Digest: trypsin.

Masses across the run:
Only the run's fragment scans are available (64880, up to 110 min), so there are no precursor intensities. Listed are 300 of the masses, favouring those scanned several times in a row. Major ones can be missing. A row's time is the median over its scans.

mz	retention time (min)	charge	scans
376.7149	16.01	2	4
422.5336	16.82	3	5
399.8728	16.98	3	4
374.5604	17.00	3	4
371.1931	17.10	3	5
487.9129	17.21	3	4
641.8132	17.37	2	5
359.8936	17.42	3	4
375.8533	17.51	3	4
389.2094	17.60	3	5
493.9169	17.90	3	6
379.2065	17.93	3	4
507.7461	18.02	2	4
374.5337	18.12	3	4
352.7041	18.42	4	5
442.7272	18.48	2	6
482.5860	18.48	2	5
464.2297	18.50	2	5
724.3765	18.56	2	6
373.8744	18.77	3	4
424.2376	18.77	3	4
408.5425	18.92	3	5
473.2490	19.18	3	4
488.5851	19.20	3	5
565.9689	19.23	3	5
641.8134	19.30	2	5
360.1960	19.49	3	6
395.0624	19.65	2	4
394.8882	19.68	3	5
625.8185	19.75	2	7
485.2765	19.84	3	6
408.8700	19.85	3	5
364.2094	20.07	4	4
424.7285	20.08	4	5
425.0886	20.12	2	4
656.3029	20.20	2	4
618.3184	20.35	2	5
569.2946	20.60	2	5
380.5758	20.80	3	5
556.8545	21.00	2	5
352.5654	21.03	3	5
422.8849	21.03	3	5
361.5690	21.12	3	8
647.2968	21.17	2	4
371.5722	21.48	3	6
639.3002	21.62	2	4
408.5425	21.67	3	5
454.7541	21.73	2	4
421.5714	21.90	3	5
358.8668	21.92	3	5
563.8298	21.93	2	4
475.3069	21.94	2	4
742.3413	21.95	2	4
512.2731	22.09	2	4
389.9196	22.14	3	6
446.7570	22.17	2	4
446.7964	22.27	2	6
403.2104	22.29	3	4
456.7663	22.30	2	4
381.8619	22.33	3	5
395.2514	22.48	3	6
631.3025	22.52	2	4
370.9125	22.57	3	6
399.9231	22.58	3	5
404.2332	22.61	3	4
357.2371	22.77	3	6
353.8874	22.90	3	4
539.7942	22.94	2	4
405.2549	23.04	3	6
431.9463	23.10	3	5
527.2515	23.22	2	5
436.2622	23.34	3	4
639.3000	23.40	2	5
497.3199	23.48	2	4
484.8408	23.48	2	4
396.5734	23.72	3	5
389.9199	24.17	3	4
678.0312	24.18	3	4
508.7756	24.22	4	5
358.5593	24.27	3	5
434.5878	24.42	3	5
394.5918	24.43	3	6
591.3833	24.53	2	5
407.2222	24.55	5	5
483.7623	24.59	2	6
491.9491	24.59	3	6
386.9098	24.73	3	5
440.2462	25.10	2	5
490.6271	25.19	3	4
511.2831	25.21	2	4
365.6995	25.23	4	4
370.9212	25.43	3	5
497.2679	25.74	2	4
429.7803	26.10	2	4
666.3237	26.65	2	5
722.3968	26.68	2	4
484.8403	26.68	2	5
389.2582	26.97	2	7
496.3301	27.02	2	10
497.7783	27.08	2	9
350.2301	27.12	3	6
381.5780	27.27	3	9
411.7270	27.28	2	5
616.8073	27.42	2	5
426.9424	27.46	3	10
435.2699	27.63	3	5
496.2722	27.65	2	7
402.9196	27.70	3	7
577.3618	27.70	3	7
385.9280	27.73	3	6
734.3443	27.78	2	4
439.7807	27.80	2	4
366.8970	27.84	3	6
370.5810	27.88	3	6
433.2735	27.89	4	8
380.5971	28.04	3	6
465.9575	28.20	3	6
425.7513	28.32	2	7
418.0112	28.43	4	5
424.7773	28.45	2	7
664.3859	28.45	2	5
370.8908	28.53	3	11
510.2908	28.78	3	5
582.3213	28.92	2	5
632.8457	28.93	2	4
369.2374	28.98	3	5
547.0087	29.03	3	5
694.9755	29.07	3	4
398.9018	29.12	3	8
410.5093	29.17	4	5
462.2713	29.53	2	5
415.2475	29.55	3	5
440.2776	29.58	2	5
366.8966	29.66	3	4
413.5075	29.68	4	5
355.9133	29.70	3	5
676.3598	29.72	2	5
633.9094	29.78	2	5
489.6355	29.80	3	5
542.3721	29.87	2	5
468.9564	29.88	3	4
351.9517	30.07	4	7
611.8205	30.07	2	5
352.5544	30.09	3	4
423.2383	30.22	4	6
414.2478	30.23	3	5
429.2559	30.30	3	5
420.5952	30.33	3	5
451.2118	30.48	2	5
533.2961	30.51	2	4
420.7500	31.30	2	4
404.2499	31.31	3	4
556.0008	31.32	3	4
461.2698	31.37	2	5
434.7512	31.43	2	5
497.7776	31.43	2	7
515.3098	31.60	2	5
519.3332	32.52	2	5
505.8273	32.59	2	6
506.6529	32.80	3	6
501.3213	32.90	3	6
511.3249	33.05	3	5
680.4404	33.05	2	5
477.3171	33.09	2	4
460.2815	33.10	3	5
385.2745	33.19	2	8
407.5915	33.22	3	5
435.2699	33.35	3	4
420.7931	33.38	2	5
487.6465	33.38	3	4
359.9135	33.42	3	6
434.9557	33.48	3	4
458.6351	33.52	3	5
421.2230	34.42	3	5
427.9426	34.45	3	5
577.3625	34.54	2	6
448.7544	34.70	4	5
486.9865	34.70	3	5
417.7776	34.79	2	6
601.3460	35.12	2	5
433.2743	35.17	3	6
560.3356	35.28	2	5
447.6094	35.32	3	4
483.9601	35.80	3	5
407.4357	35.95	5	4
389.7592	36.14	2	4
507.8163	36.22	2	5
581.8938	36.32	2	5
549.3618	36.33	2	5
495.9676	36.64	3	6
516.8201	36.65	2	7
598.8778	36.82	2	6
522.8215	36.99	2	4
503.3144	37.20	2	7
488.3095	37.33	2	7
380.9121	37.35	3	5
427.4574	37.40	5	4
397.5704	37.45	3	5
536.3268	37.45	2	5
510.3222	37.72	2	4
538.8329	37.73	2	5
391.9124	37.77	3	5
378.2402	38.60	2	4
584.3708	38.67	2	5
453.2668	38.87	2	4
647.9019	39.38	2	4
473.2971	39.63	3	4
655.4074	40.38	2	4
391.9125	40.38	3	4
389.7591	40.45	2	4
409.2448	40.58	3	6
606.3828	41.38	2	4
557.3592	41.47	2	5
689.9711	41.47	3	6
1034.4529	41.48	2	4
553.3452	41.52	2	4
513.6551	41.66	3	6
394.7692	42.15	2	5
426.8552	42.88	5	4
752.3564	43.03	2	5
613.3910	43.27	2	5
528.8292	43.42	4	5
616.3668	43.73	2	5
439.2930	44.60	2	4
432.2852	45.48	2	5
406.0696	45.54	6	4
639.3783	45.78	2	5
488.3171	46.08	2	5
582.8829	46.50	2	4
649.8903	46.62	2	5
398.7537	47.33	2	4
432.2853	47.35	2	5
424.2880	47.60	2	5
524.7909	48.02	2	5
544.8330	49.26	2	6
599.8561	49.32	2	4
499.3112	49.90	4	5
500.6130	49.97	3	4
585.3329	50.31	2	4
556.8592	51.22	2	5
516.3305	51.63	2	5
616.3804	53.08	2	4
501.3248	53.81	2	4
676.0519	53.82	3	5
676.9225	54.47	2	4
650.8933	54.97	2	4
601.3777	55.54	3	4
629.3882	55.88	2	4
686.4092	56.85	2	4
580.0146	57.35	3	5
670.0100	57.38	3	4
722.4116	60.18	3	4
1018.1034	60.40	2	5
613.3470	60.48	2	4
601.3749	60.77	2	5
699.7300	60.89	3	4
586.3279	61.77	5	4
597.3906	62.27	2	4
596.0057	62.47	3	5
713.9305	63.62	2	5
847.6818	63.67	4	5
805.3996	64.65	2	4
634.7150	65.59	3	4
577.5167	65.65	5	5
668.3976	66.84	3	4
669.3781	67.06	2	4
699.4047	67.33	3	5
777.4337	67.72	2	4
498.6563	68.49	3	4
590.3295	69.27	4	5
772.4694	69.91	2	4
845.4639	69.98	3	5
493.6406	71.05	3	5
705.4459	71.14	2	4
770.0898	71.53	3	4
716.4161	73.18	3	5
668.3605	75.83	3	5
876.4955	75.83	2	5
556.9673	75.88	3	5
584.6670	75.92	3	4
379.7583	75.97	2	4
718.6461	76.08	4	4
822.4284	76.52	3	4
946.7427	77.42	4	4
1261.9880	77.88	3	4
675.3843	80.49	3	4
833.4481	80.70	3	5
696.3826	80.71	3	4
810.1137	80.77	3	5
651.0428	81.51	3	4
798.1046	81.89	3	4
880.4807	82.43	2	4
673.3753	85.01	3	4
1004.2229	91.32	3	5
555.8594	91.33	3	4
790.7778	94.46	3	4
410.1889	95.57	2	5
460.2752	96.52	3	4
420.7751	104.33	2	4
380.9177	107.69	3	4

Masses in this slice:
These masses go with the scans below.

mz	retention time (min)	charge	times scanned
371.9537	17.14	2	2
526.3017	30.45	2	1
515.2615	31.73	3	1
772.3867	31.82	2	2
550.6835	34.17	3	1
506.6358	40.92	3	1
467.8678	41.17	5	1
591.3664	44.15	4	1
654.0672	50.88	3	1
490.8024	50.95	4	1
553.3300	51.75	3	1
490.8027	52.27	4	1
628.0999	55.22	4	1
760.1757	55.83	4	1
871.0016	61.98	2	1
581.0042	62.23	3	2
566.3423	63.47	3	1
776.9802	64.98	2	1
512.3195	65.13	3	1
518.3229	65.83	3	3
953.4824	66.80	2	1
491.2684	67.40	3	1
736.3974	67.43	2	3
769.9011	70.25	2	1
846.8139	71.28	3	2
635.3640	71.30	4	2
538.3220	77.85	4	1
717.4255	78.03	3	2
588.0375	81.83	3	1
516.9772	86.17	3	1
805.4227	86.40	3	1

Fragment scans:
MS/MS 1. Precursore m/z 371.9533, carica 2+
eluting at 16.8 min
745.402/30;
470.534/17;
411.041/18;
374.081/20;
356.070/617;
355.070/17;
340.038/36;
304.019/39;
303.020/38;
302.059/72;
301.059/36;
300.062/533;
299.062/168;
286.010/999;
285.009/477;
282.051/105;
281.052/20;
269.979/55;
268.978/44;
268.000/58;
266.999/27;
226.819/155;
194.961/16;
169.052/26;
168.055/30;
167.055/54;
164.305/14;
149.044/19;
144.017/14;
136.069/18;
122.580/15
Best candidate: not identified

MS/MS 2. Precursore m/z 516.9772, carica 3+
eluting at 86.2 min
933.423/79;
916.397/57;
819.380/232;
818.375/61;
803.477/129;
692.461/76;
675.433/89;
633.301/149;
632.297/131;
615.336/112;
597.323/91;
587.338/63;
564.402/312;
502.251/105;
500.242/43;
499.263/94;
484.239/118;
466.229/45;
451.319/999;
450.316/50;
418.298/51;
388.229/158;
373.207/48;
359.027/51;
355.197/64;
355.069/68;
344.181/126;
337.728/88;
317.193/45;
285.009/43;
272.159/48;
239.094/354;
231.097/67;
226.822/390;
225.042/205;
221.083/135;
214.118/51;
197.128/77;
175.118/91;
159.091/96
Best candidate: TGITELLEQIK(tmtpro) [0.99]
What each peak is:
| m/z | ion |
|---|---|
| 272.159 | b3 |
| 344.181 | int ITE |
| 355.197 | b4-H2O |
| 373.207 | b4 |
| 451.319 | y1 |
| 484.239 | b5-H2O |
| 502.251 | b5 |
| 564.402 | y2 |
| 587.338 | a6 |
| 597.323 | b6-H2O |
| 615.336 | b6 |
| 675.433 | y3-NH3 |
| 692.461 | y3 |

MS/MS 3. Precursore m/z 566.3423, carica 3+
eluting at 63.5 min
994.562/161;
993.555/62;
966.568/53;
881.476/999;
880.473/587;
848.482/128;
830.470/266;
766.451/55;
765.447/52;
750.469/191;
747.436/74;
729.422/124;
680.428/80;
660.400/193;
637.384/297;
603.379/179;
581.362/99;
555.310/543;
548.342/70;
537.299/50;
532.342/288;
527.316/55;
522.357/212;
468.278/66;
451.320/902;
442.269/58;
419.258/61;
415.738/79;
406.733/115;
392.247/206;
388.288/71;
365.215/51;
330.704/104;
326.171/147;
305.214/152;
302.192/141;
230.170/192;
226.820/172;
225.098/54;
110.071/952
Best candidate: (tmtpro)-GGLAGSTVLDAK(tmtpro) [0.99]
What each peak is:
| m/z | ion |
|---|---|
| 305.214 | whole tag |
| 419.258 | b2 |
| 451.320 | y1 |
| 522.357 | y2 |
| 532.342 | b3 |
| 603.379 | b4 |
| 637.384 | y3 |
| 660.400 | b5 |
| 729.422 | b6-H2O |
| 747.436 | b6 |
| 750.469 | y4 |
| 830.470 | b7-H2O |
| 848.482 | b7 |

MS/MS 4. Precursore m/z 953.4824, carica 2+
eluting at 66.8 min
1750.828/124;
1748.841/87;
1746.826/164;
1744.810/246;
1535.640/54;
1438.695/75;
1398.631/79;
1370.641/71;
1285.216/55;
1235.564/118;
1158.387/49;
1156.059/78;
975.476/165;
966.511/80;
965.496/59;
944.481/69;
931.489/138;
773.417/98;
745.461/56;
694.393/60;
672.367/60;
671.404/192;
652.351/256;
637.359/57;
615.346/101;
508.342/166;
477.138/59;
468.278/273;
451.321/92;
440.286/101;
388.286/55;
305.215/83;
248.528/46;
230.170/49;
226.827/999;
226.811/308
Best candidate: (tmtpro)-YFGTSDMEYGK(tmtpro) [0.99]
What each peak is:
| m/z | ion |
|---|---|
| 305.215 | whole tag |
| 440.286 | a1 |
| 451.321 | y1 |
| 468.278 | b1 |
| 508.342 | y2 |
| 615.346 | b2 |
| 671.404 | y3 |
| 672.367 | b3 |
| 773.417 | b4 |
| 931.489 | y5 |
| 944.481 | precursor-H2O++ |
| 975.476 | b6 |
| 1235.564 | b8 |
| 1398.631 | b9 |
| 1438.695 | y10 |

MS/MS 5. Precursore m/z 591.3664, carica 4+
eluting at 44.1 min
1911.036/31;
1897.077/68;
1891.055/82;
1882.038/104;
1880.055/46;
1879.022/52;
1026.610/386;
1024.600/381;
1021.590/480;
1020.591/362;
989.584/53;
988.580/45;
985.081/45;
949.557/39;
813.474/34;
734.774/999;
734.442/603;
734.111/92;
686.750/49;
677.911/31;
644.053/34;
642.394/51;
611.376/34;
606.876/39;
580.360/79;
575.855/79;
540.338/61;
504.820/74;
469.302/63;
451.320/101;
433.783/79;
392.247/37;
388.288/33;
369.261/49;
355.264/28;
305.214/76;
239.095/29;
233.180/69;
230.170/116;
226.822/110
Best candidate: (tmtpro)-K(tmtpro)EAAAAAK(tmtpro)EEK(tmtpro) [0.90]
What each peak is:
| m/z | ion |
|---|---|
| 305.214 | whole tag |
| 369.261 | b1++ |
| 433.783 | b2++ |
| 451.320 | y1 |
| 469.302 | b3++ |
| 504.820 | b4++ |
| 540.338 | b5++ |
| 575.855 | b6++ |
| 580.360 | y2 |
| 606.876 | y5++ |
| 611.376 | b7++ |
| 642.394 | y6++ |
| 677.911 | y7++ |
| 813.474 | y10++ |

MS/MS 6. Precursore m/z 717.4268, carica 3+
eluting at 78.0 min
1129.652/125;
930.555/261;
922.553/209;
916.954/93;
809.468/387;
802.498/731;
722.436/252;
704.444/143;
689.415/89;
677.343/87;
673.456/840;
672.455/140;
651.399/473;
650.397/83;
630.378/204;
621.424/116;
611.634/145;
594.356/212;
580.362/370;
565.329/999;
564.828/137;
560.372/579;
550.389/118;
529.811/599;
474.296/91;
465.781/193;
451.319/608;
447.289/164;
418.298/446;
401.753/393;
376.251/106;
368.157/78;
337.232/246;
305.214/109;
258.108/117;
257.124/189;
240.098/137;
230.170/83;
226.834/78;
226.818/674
Best candidate: (tmtpro)-AALLEQQAVLSAAEK(tmtpro) [0.99]
What each peak is:
| m/z | ion |
|---|---|
| 240.098 | int EQ-H2O |
| 257.124 | int QQ |
| 258.108 | int EQ |
| 305.214 | whole tag |
| 376.251 | b1 |
| 447.289 | b2 |
| 451.319 | y1 |
| 560.372 | b3 |
| 580.362 | y2 |
| 651.399 | y3 |
| 673.456 | b4 |
| 722.436 | y4 |
| 802.498 | b5 |
| 809.468 | y5 |
| 922.553 | y6 |
| 930.555 | b6 |
| 1129.652 | b8 |

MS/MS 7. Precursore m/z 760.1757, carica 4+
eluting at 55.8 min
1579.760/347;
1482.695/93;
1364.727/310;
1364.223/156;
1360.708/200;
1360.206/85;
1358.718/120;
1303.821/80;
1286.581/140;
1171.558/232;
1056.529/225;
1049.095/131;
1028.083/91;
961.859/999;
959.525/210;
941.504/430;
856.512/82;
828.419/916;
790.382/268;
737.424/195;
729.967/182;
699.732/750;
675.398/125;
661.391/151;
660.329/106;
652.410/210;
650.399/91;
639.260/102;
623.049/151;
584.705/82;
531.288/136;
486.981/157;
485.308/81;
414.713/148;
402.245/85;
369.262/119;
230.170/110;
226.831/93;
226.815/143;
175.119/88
Best candidate: (tmtpro)-K(tmtpro)TMGK(tmtpro)PPVDDDIPAEEQVR [0.99]
What each peak is:
| m/z | ion |
|---|---|
| 175.119 | y1 |
| 369.262 | b1++ |
| 402.245 | y3 |
| 414.713 | y7++ |
| 485.308 | b3++ |
| 486.981 | b5+++ |
| 531.288 | y4 |
| 584.705 | b8+++ |
| 623.049 | b9+++ |
| 639.260 | int PPVDDD |
| 660.329 | y5 |
| 661.391 | b10+++ |
| 699.732 | b11+++ |
| 729.967 | b5++ |
| 737.424 | b12+++ |
| 790.382 | y14++ |
| 828.419 | y7 |
| 941.504 | y8 |
| 1049.095 | b11++ |
| 1056.529 | y9 |
| 1171.558 | y10 |
| 1286.581 | y11 |
| 1482.695 | y13 |
| 1579.760 | y14 |

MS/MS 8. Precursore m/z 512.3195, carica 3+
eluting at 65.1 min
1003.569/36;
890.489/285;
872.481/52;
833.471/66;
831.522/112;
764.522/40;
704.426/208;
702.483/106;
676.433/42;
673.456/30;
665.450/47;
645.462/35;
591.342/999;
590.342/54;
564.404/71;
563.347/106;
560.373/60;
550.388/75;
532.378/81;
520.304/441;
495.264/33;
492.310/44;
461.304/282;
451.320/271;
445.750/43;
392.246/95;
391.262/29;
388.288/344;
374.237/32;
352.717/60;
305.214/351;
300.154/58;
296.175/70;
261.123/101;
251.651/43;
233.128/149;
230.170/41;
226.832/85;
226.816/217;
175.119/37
Best candidate: none found

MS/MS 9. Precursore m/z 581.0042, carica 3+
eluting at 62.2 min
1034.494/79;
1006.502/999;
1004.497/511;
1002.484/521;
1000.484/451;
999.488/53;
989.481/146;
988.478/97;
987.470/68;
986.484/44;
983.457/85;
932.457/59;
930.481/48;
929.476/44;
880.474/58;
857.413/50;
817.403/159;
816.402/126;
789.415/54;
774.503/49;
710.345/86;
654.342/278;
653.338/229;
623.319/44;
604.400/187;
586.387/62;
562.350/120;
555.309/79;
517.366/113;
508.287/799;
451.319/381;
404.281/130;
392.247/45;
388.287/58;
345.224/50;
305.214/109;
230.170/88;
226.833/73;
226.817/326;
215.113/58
Best candidate: (tmtpro)-VISIGTGDNEK(tmtpro) [0.99]
What each peak is:
| m/z | ion |
|---|---|
| 305.214 | whole tag |
| 404.281 | b1 |
| 451.319 | y1 |
| 517.366 | b2 |
| 562.350 | y2-H2O |
| 586.387 | b3-H2O |
| 604.400 | b3 |
| 774.503 | b5 |
| 1006.502 | y7-H2O |

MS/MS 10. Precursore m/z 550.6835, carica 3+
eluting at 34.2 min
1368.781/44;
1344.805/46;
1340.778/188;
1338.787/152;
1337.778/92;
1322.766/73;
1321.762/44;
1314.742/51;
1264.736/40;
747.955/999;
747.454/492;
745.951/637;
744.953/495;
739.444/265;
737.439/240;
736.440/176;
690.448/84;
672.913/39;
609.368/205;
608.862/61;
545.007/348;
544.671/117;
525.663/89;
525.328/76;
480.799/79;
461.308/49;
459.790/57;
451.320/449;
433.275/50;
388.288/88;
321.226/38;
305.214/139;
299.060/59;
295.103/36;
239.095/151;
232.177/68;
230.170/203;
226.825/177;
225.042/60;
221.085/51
Best candidate: (tmtpro)-RLTERPAAK(tmtpro) [0.90]
What each peak is:
| m/z | ion |
|---|---|
| 305.214 | whole tag |
| 451.320 | y1 |
| 461.308 | b1 |
| 480.799 | b5++ |
| 544.671 | precursor-H2O+++ |
| 545.007 | precursor-NH3+++ |
| 690.448 | y4 |

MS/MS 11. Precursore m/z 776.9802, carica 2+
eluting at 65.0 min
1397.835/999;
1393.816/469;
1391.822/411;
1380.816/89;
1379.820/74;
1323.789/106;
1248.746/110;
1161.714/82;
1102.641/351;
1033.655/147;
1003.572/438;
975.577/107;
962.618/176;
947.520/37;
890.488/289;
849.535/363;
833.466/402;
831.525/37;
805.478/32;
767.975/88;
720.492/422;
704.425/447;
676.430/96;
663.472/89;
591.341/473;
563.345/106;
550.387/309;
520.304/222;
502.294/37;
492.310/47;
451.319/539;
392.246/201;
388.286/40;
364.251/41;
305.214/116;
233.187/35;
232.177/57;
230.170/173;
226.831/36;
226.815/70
Best candidate: (tmtpro)-SQAIEGLVK(tmtpro) [0.99]
What each peak is:
| m/z | ion |
|---|---|
| 305.214 | whole tag |
| 364.251 | a1 |
| 392.246 | b1 |
| 451.319 | y1 |
| 492.310 | a2 |
| 502.294 | b2-H2O |
| 520.304 | b2 |
| 550.387 | y2 |
| 563.345 | a3 |
| 591.341 | b3 |
| 663.472 | y3 |
| 676.430 | a4 |
| 704.425 | b4 |
| 720.492 | y4 |
| 767.975 | precursor-H2O++ |
| 805.478 | a5 |
| 831.525 | y5-H2O |
| 833.466 | b5 |
| 849.535 | y5 |
| 890.488 | b6 |
| 962.618 | y6 |
| 975.577 | a7 |
| 1003.572 | b7 |
| 1033.655 | y7 |
| 1102.641 | b8 |
| 1161.714 | y8 |

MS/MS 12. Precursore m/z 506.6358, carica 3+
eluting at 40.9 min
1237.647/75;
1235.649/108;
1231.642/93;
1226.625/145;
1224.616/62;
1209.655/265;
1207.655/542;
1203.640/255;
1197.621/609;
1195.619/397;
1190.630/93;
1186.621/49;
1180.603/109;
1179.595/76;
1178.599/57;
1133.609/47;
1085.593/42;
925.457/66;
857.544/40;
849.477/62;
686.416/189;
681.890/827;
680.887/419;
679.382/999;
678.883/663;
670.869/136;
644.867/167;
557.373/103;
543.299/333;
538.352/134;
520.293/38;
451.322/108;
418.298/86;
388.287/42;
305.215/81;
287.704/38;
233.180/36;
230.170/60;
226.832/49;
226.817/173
Best candidate: (tmtpro)-LREYNSK(tmtpro) [0.90]
What each peak is:
| m/z | ion |
|---|---|
| 287.704 | b2++ |
| 305.215 | whole tag |
| 418.298 | b1 |
| 451.322 | y1 |
| 538.352 | y2 |
| 557.373 | b2-NH3 |
| 686.416 | b3-NH3 |
| 849.477 | b4-NH3 |

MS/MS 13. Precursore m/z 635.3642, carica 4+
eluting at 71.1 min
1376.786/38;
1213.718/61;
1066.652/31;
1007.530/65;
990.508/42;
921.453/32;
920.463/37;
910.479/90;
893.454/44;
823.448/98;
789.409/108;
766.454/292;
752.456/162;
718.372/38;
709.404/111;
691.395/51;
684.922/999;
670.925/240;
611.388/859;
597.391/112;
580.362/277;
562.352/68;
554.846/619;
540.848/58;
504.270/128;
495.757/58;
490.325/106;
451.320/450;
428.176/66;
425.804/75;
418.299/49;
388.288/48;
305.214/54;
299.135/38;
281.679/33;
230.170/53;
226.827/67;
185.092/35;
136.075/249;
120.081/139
Best candidate: (tmtpro)-IK(tmtpro)EELFYPSNEEK(tmtpro) [0.99]
What each peak is:
| m/z | ion |
|---|---|
| 120.081 | F immonium |
| 136.075 | Y immonium |
| 185.092 | int PS |
| 281.679 | y2-H2O++ |
| 299.135 | int PSN |
| 305.214 | whole tag |
| 418.299 | b1 |
| 425.804 | b2++ |
| 428.176 | int PSNE |
| 451.320 | y1 |
| 490.325 | b3++ |
| 495.757 | y6-NH3++ |
| 504.270 | y6++ |
| 554.846 | b4++ |
| 562.352 | y2-H2O |
| 580.362 | y2 |
| 611.388 | b5++ |
| 684.922 | b6++ |
| 691.395 | y3-H2O |
| 709.404 | y3 |
| 766.454 | b7++ |
| 823.448 | y4 |
| 893.454 | y5-NH3 |
| 910.479 | y5 |
| 990.508 | y6-NH3 |
| 1007.530 | y6 |

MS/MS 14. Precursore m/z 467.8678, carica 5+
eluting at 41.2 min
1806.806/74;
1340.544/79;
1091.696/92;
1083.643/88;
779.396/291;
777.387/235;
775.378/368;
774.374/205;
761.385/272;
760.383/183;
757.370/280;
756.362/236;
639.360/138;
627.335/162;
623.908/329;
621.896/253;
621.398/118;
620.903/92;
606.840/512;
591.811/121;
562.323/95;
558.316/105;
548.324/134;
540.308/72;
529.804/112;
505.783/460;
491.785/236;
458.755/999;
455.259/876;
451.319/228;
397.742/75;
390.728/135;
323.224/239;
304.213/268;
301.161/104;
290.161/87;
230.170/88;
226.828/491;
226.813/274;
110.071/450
Best candidate: (tmtpro)-RIYGDTIPGHQADK(tmtpro)R [0.99]
What each peak is:
| m/z | ion |
|---|---|
| 110.071 | H immonium |
| 304.213 | y2++ |
| 397.742 | b4++ |
| 455.259 | b5++ |
| 505.783 | b6++ |
| 529.804 | y6++ |
| 558.316 | y7++ |
| 562.323 | b7++ |
| 606.840 | y8++ |
| 639.360 | b9++ |

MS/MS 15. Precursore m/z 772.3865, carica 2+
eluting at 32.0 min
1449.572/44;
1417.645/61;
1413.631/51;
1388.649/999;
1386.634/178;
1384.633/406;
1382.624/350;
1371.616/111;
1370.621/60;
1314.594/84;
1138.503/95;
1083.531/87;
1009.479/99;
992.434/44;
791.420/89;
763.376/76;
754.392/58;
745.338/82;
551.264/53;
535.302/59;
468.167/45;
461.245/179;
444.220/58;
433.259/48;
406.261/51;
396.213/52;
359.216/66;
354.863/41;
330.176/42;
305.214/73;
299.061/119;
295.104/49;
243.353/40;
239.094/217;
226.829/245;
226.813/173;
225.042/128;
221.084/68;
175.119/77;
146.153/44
Best candidate: (tmtpro)-TEQQYENATR [0.99]
What each peak is:
| m/z | ion |
|---|---|
| 175.119 | y1 |
| 305.214 | whole tag |
| 330.176 | y3-NH3 |
| 406.261 | b1 |
| 444.220 | y4-NH3 |
| 461.245 | y4 |
| 535.302 | b2 |
| 763.376 | precursor-H2O++ |
| 791.420 | b4 |
| 992.434 | y8-NH3 |
| 1009.479 | y8 |
| 1083.531 | b6 |
| 1138.503 | y9 |

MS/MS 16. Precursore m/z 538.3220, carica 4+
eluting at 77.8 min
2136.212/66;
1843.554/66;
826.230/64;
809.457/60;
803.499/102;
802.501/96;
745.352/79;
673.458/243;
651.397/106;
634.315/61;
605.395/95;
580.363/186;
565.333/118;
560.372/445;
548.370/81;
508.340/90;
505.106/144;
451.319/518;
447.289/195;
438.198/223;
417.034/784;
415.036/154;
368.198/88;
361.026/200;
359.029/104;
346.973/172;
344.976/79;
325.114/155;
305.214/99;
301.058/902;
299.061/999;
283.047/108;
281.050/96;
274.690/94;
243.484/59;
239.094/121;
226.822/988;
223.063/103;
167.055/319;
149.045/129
Same neutral mass as scan 6, at another charge and at about the same time. Recurring here: scan 6's b2, b3, b4, b5, y1, y2 and y3.
Best candidate: (tmtpro)-AALLEQQAVLSAAEK(tmtpro) [0.99]
What each peak is:
| m/z | ion |
|---|---|
| 305.214 | whole tag |
| 447.289 | b2 |
| 451.319 | y1 |
| 560.372 | b3 |
| 580.363 | y2 |
| 651.397 | y3 |
| 673.458 | b4 |
| 802.501 | b5 |

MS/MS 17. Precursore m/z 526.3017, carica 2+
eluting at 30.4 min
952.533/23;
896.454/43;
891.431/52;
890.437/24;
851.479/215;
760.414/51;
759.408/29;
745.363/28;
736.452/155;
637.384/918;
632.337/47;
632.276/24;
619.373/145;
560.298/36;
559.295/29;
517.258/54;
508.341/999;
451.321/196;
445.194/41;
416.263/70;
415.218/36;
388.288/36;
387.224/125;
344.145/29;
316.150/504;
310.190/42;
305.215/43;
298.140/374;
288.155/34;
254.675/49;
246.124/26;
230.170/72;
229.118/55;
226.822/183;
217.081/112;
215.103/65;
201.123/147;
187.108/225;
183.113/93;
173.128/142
Best candidate: VTDVEGK(tmtpro) [0.99]
What each peak is:
| m/z | ion |
|---|---|
| 173.128 | a2 |
| 183.113 | b2-H2O |
| 187.108 | int DV-CO |
| 201.123 | b2 |
| 215.103 | int DV |
| 217.081 | int TD |
| 229.118 | int VE |
| 288.155 | a3 |
| 298.140 | b3-H2O |
| 305.215 | whole tag |
| 316.150 | b3 |
| 344.145 | int DVE |
| 387.224 | a4 |
| 415.218 | b4 |
| 445.194 | int TDVE |
| 451.321 | y1 |
| 508.341 | y2 |
| 619.373 | y3-H2O |
| 637.384 | y3 |
| 736.452 | y4 |
| 851.479 | y5 |
| 952.533 | y6 |

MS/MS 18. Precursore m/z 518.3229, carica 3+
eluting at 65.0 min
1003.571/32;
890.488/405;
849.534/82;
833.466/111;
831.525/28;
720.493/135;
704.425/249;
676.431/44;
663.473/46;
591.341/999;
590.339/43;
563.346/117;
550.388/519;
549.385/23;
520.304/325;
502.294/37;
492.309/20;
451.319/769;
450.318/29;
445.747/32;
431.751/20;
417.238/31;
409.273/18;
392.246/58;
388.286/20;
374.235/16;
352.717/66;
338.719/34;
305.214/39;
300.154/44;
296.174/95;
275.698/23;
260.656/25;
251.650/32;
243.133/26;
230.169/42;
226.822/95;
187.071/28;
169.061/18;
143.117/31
Same neutral mass as scan 11, at another charge and at about the same time. Shared peaks include scan 11's b5, b6, b7, y1, y2, y3, y4 and y5.
Best candidate: (tmtpro)-SQAIEGLVK(tmtpro) [0.99]
What each peak is:
| m/z | ion |
|---|---|
| 169.061 | int EG-H2O |
| 187.071 | int EG |
| 243.133 | int IE |
| 275.698 | y2++ |
| 300.154 | int IEG |
| 305.214 | whole tag |
| 392.246 | b1 |
| 451.319 | y1 |
| 492.309 | a2 |
| 502.294 | b2-H2O |
| 520.304 | b2 |
| 550.388 | y2 |
| 563.346 | a3 |
| 591.341 | b3 |
| 663.473 | y3 |
| 676.431 | a4 |
| 704.425 | b4 |
| 720.493 | y4 |
| 831.525 | y5-H2O |
| 833.466 | b5 |
| 849.534 | y5 |
| 890.488 | b6 |
| 1003.571 | b7 |

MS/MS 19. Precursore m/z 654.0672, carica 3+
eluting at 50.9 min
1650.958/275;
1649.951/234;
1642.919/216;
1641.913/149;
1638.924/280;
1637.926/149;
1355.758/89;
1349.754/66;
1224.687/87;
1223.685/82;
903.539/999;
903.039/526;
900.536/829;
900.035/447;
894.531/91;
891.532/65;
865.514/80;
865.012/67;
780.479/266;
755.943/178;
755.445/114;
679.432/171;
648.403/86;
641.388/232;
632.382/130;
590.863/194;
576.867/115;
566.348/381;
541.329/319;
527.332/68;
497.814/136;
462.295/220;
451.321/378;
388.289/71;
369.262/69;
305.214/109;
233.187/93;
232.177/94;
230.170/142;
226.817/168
Best candidate: (tmtpro)-K(tmtpro)GEASVTIDK(tmtpro) [0.99]
What each peak is:
| m/z | ion |
|---|---|
| 305.214 | whole tag |
| 369.262 | b1++ |
| 451.321 | y1 |
| 462.295 | b3++ |
| 497.814 | b4++ |
| 541.329 | b5++ |
| 566.348 | y2 |
| 590.863 | b6++ |
| 632.382 | b7-H2O++ |
| 641.388 | b7++ |
| 679.432 | y3 |
| 755.445 | b9++ |
| 755.943 | b9++ 13C |
| 780.479 | y4 |
| 1223.685 | y9 |
| 1224.687 | y9 13C |

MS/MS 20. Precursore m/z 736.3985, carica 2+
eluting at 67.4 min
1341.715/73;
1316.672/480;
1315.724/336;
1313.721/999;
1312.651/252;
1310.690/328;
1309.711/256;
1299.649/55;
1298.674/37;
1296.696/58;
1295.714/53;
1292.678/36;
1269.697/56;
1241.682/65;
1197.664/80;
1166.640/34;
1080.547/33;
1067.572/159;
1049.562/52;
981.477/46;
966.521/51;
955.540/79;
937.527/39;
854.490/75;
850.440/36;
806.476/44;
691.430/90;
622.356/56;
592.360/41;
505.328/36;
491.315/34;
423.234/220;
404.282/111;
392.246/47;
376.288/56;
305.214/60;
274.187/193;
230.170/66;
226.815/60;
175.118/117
Best candidate: (tmtpro)-SVMLAAGDTFR [0.90]
What each peak is:
| m/z | ion |
|---|---|
| 175.118 | y1 |
| 305.214 | whole tag |
| 392.246 | b1 |
| 423.234 | y3 |
| 491.315 | b2 |
| 622.356 | b3 |
| 806.476 | b5 |
| 850.440 | y8 |
| 981.477 | y9 |
| 1049.562 | b8 |
| 1080.547 | y10 |
Further peaks fit a co-eluting peptide: (tmtpro)-VTSVYTLEVR/2 at m/z 735.93, with y2 274.187, b2 505.328, b3 592.360, b4 691.430, b5 854.490, b6 955.540, y8 966.521, y9 1067.572, b8 1197.664

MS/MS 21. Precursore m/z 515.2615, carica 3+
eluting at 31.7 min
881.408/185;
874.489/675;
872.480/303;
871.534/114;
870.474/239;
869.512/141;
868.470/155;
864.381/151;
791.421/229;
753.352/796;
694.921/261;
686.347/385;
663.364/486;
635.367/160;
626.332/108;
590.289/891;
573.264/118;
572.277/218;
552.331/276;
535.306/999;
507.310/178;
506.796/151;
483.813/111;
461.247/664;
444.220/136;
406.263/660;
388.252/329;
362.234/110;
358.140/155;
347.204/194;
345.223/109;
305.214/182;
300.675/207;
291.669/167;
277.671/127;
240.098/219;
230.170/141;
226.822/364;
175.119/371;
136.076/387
Same neutral mass as scan 15, at another charge and at about the same time. Shared peaks include scan 15's b1, b2, b4, y1 and y4.
Best candidate: (tmtpro)-TEQQYENATR [0.99]
What each peak is:
| m/z | ion |
|---|---|
| 136.076 | Y immonium |
| 175.119 | y1 |
| 305.214 | whole tag |
| 347.204 | y3 |
| 406.263 | b1 |
| 444.220 | y4-NH3 |
| 461.247 | y4 |
| 507.310 | a2 |
| 535.306 | b2 |
| 572.277 | y5-H2O |
| 573.264 | y5-NH3 |
| 590.289 | y5 |
| 635.367 | a3 |
| 663.364 | b3 |
| 753.352 | y6 |
| 791.421 | b4 |
| 864.381 | y7-NH3 |
| 881.408 | y7 |

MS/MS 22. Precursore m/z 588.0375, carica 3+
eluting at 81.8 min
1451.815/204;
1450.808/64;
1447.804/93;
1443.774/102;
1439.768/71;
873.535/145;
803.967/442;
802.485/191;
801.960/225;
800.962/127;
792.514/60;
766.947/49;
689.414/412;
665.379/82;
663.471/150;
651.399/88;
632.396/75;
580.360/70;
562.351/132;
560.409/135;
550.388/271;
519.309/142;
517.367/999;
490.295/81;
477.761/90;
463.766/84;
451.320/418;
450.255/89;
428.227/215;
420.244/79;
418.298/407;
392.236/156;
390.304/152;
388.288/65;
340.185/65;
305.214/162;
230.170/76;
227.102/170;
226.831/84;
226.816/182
Best candidate: (tmtpro)-DVIGLAPEIVK(tmtpro) [0.99]
What each peak is:
| m/z | ion |
|---|---|
| 305.214 | whole tag |
| 340.185 | int PEI |
| 420.244 | b1 |
| 451.320 | y1 |
| 519.309 | b2 |
| 550.388 | y2 |
| 632.396 | b3 |
| 663.471 | y3 |
| 689.414 | b4 |
| 792.514 | y4 |
| 873.535 | b6 |

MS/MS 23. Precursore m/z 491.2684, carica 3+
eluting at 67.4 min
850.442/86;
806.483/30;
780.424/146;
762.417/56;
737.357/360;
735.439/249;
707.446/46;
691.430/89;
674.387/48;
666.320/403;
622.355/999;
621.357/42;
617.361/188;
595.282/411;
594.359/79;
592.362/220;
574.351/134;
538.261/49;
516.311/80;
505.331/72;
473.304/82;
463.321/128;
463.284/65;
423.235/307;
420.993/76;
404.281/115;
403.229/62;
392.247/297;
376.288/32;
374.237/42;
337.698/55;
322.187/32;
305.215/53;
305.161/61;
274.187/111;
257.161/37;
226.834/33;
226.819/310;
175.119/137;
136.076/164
Same neutral mass as scan 20, at another charge and at about the same time. The peaks in common include scan 20's b1, b3, b5, y1, y3 and y8.
Best candidate: (tmtpro)-SVMLAAGDTFR [0.99]
What each peak is:
| m/z | ion |
|---|---|
| 175.119 | y1 |
| 305.161 | y2-NH3 |
| 305.215 | whole tag |
| 322.187 | y2 |
| 392.247 | b1 |
| 423.235 | y3 |
| 463.321 | a2 |
| 473.304 | b2-H2O |
| 538.261 | y4 |
| 594.359 | a3 |
| 595.282 | y5 |
| 622.355 | b3 |
| 666.320 | y6 |
| 707.446 | a4 |
| 735.439 | b4 |
| 737.357 | y7 |
| 806.483 | b5 |
| 850.442 | y8 |
Further peaks fit a co-eluting peptide: (tmtpro)-VTSVYTLEVR/3 at m/z 490.95, with y2 274.187, y3 403.229, b2 505.331, y4 516.311, b3 592.362, y5 617.361, b4 691.430, y6 780.424

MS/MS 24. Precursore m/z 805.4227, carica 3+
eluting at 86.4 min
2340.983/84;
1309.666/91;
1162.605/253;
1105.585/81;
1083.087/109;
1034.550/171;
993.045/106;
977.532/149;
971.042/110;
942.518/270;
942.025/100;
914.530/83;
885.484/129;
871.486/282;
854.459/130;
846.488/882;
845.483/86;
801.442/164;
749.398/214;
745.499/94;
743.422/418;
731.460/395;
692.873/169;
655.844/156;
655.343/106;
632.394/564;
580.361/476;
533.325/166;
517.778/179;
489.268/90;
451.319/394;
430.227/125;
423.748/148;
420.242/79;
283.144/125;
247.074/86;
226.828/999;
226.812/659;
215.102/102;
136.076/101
Best candidate: (tmtpro)-DLVVDMGQFYAQYEK(tmtpro) [0.99]
What each peak is:
| m/z | ion |
|---|---|
| 136.076 | Y immonium |
| 215.102 | int VD |
| 247.074 | int DM |
| 420.242 | b1 |
| 451.319 | y1 |
| 533.325 | b2 |
| 580.361 | y2 |
| 632.394 | b3 |
| 731.460 | b4 |
| 743.422 | y3 |
| 846.488 | b5 |
| 854.459 | y4-NH3 |
| 871.486 | y4 |
| 942.518 | y5 |
| 977.532 | b6 |
| 1034.550 | b7 |
| 1105.585 | y6 |
| 1162.605 | b8 |
| 1309.666 | b9 |

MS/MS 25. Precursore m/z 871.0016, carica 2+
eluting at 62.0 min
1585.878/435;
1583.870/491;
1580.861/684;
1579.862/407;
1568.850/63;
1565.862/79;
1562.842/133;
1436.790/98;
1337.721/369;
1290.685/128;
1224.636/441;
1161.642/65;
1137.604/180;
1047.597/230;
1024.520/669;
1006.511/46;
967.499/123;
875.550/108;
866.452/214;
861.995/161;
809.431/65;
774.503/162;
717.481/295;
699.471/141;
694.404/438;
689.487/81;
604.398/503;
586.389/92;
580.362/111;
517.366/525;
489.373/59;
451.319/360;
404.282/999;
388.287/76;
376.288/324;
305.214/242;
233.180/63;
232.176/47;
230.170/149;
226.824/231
Same neutral mass as scan 9, at another charge and at about the same time. Shared peaks include scan 9's b1, b2, b3, b5 and y1.
Best candidate: (tmtpro)-VISIGTGDNEK(tmtpro) [0.99]
What each peak is:
| m/z | ion |
|---|---|
| 305.214 | whole tag |
| 376.288 | a1 |
| 404.282 | b1 |
| 451.319 | y1 |
| 489.373 | a2 |
| 517.366 | b2 |
| 580.362 | y2 |
| 586.389 | b3-H2O |
| 604.398 | b3 |
| 689.487 | a4 |
| 694.404 | y3 |
| 699.471 | b4-H2O |
| 717.481 | b4 |
| 774.503 | b5 |
| 809.431 | y4 |
| 861.995 | precursor-H2O++ |
| 866.452 | y5 |
| 875.550 | b6 |
| 967.499 | y6 |
| 1006.511 | y7-H2O |
| 1024.520 | y7 |
| 1047.597 | b8 |
| 1137.604 | y8 |
| 1161.642 | b9 |
| 1224.636 | y9 |
| 1290.685 | b10 |
| 1337.721 | y10 |

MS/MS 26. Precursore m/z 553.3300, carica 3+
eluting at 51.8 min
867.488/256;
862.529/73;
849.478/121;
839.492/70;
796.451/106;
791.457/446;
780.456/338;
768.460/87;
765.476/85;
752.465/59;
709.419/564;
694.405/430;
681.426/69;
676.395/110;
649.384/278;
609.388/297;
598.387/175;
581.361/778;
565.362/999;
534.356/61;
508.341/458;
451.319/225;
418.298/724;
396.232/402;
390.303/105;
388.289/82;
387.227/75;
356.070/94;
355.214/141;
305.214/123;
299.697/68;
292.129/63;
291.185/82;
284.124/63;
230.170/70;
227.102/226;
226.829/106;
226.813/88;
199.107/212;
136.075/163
Best candidate: TK(tmtpro)DFPGVTGK(tmtpro) [0.99]
What each peak is:
| m/z | ion |
|---|---|
| 305.214 | whole tag |
| 451.319 | y1 |
| 508.341 | y2 |
| 534.356 | b2 |
| 609.388 | y3 |
| 649.384 | b3 |
| 765.476 | y5 |
| 768.460 | a4 |
| 796.451 | b4 |
| 862.529 | y6 |

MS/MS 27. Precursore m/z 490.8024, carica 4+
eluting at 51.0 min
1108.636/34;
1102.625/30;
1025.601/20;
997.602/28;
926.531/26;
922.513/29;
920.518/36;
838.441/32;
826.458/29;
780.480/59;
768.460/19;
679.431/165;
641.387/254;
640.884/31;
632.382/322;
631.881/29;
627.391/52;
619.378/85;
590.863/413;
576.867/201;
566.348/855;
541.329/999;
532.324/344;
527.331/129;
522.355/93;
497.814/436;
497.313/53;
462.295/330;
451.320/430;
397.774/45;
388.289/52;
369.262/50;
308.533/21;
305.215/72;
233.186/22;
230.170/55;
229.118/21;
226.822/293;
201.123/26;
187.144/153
The same neutral mass as scan 19, in a different charge state and at about the same time. Shared peaks include that scan's b4++, b5++, b6++, b7++, y1, y2, y3 and y4.
Best candidate: (tmtpro)-K(tmtpro)GEASVTIDK(tmtpro) [0.99]
What each peak is:
| m/z | ion |
|---|---|
| 201.123 | int VT |
| 229.118 | int ID |
| 305.215 | whole tag |
| 369.262 | b1++ |
| 397.774 | b2++ |
| 451.320 | y1 |
| 462.295 | b3++ |
| 497.814 | b4++ |
| 532.324 | b5-H2O++ |
| 541.329 | b5++ |
| 566.348 | y2 |
| 590.863 | b6++ |
| 632.382 | b7-H2O++ |
| 641.387 | b7++ |
| 679.431 | y3 |
| 780.480 | y4 |

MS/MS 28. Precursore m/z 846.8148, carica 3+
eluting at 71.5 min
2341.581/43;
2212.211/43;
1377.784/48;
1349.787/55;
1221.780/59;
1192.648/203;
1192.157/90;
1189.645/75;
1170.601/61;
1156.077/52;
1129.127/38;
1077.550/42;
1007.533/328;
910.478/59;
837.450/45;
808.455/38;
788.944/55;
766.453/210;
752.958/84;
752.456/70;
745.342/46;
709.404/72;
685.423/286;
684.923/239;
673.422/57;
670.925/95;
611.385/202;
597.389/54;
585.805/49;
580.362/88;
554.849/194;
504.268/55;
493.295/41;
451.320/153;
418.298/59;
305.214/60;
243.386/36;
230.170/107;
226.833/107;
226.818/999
Same neutral mass as scan 13, at another charge and at about the same time. The peaks in common include scan 13's b6++, b7++, y1, y2, y3, y5, y6 and y6++.
Best candidate: (tmtpro)-IK(tmtpro)EELFYPSNEEK(tmtpro) [0.99]
What each peak is:
| m/z | ion |
|---|---|
| 305.214 | whole tag |
| 418.298 | b1 |
| 451.320 | y1 |
| 504.268 | y6++ |
| 554.849 | b4++ |
| 580.362 | y2 |
| 585.805 | y7++ |
| 611.385 | b5++ |
| 684.923 | b6++ |
| 685.423 | b6++ 13C |
| 709.404 | y3 |
| 766.453 | b7++ |
| 910.478 | y5 |
| 1007.533 | y6 |
| 1170.601 | y7 |
| 1221.780 | b5 |

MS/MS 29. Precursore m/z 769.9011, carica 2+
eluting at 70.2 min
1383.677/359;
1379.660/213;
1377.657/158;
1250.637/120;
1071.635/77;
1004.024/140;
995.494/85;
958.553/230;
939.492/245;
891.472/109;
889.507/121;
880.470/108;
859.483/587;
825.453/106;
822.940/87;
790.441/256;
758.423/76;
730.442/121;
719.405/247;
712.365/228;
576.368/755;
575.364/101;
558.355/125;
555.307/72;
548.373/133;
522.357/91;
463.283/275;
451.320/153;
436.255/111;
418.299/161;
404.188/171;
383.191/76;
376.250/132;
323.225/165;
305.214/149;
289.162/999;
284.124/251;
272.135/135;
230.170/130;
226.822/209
Best candidate: (tmtpro)-MFEINPVN(deam)NR [0.99]
What each peak is:
| m/z | ion |
|---|---|
| 272.135 | y2-NH3 |
| 289.162 | y2 |
| 305.214 | whole tag |
| 404.188 | y3 |
| 436.255 | b1 |
| 712.365 | b3 |
| 825.453 | b4 |
| 939.492 | b5 |
| 1250.637 | b8 |

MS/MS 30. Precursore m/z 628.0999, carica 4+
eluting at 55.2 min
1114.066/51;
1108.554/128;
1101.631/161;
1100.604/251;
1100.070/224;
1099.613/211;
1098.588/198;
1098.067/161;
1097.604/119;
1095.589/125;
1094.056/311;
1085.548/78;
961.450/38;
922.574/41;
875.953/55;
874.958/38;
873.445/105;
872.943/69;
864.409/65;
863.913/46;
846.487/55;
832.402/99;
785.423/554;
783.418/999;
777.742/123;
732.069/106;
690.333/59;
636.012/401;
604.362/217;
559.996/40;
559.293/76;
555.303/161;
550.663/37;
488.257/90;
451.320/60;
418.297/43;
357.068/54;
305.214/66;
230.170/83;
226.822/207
Best candidate: (tmtpro)-LADLEK(tmtpro)RNEAAMAGGGAAR [0.90]
What each peak is:
| m/z | ion |
|---|---|
| 305.214 | whole tag |
| 418.297 | b1 |
| 488.257 | y6 |
| 555.303 | y14+++ |
| 559.293 | y7 |
| 559.996 | b9+++ |
| 604.362 | b3 |
| 636.012 | y16+++ |
| 690.333 | y8 |
| 832.402 | y10 |
| 846.487 | b5 |
| 961.450 | y11 |

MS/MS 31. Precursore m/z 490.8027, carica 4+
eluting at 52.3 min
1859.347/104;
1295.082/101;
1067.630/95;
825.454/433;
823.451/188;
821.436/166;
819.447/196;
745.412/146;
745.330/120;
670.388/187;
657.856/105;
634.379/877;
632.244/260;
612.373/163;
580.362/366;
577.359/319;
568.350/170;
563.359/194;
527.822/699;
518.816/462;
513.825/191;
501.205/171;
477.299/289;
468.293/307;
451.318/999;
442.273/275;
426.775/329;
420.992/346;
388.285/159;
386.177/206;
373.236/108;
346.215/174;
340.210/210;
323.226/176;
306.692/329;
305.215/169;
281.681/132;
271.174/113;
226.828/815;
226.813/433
Best candidate: (tmtpro)-DK(tmtpro)TTVNLEK(tmtpro) [0.99]
What each peak is:
| m/z | ion |
|---|---|
| 281.681 | y2-H2O++ |
| 305.215 | whole tag |
| 426.775 | b2++ |
| 451.318 | y1 |
| 468.293 | b3-H2O++ |
| 477.299 | b3++ |
| 518.816 | b4-H2O++ |
| 527.822 | b4++ |
| 568.350 | b5-H2O++ |
| 577.359 | b5++ |
| 580.362 | y2 |
| 634.379 | b6++ |

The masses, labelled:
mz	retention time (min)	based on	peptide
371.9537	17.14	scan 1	not assigned
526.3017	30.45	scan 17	VTDVEGK(tmtpro)
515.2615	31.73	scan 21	(tmtpro)-TEQQYENATR
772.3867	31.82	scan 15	(tmtpro)-TEQQYENATR
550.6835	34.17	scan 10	(tmtpro)-RLTERPAAK(tmtpro)
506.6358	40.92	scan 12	(tmtpro)-LREYNSK(tmtpro)
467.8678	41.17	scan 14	(tmtpro)-RIYGDTIPGHQADK(tmtpro)R
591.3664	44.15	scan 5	(tmtpro)-K(tmtpro)EAAAAAK(tmtpro)EEK(tmtpro)
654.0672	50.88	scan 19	(tmtpro)-K(tmtpro)GEASVTIDK(tmtpro)
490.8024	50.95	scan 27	(tmtpro)-K(tmtpro)GEASVTIDK(tmtpro)
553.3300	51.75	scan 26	TK(tmtpro)DFPGVTGK(tmtpro)
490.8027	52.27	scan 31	(tmtpro)-DK(tmtpro)TTVNLEK(tmtpro)
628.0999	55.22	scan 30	(tmtpro)-LADLEK(tmtpro)RNEAAMAGGGAAR
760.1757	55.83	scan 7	(tmtpro)-K(tmtpro)TMGK(tmtpro)PPVDDDIPAEEQVR
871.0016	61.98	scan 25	(tmtpro)-VISIGTGDNEK(tmtpro)
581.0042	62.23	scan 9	(tmtpro)-VISIGTGDNEK(tmtpro)
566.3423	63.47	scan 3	(tmtpro)-GGLAGSTVLDAK(tmtpro)
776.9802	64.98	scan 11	(tmtpro)-SQAIEGLVK(tmtpro)
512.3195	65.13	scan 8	not assigned
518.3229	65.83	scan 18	(tmtpro)-SQAIEGLVK(tmtpro)
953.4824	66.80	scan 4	(tmtpro)-YFGTSDMEYGK(tmtpro)
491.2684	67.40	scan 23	(tmtpro)-SVMLAAGDTFR
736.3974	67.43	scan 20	(tmtpro)-SVMLAAGDTFR
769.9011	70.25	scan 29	(tmtpro)-MFEINPVN(deam)NR
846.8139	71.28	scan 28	(tmtpro)-IK(tmtpro)EELFYPSNEEK(tmtpro)
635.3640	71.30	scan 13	(tmtpro)-IK(tmtpro)EELFYPSNEEK(tmtpro)
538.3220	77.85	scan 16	(tmtpro)-AALLEQQAVLSAAEK(tmtpro)
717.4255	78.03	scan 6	(tmtpro)-AALLEQQAVLSAAEK(tmtpro)
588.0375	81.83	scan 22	(tmtpro)-DVIGLAPEIVK(tmtpro)
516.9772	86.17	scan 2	TGITELLEQIK(tmtpro)
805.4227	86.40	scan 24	(tmtpro)-DLVVDMGQFYAQYEK(tmtpro)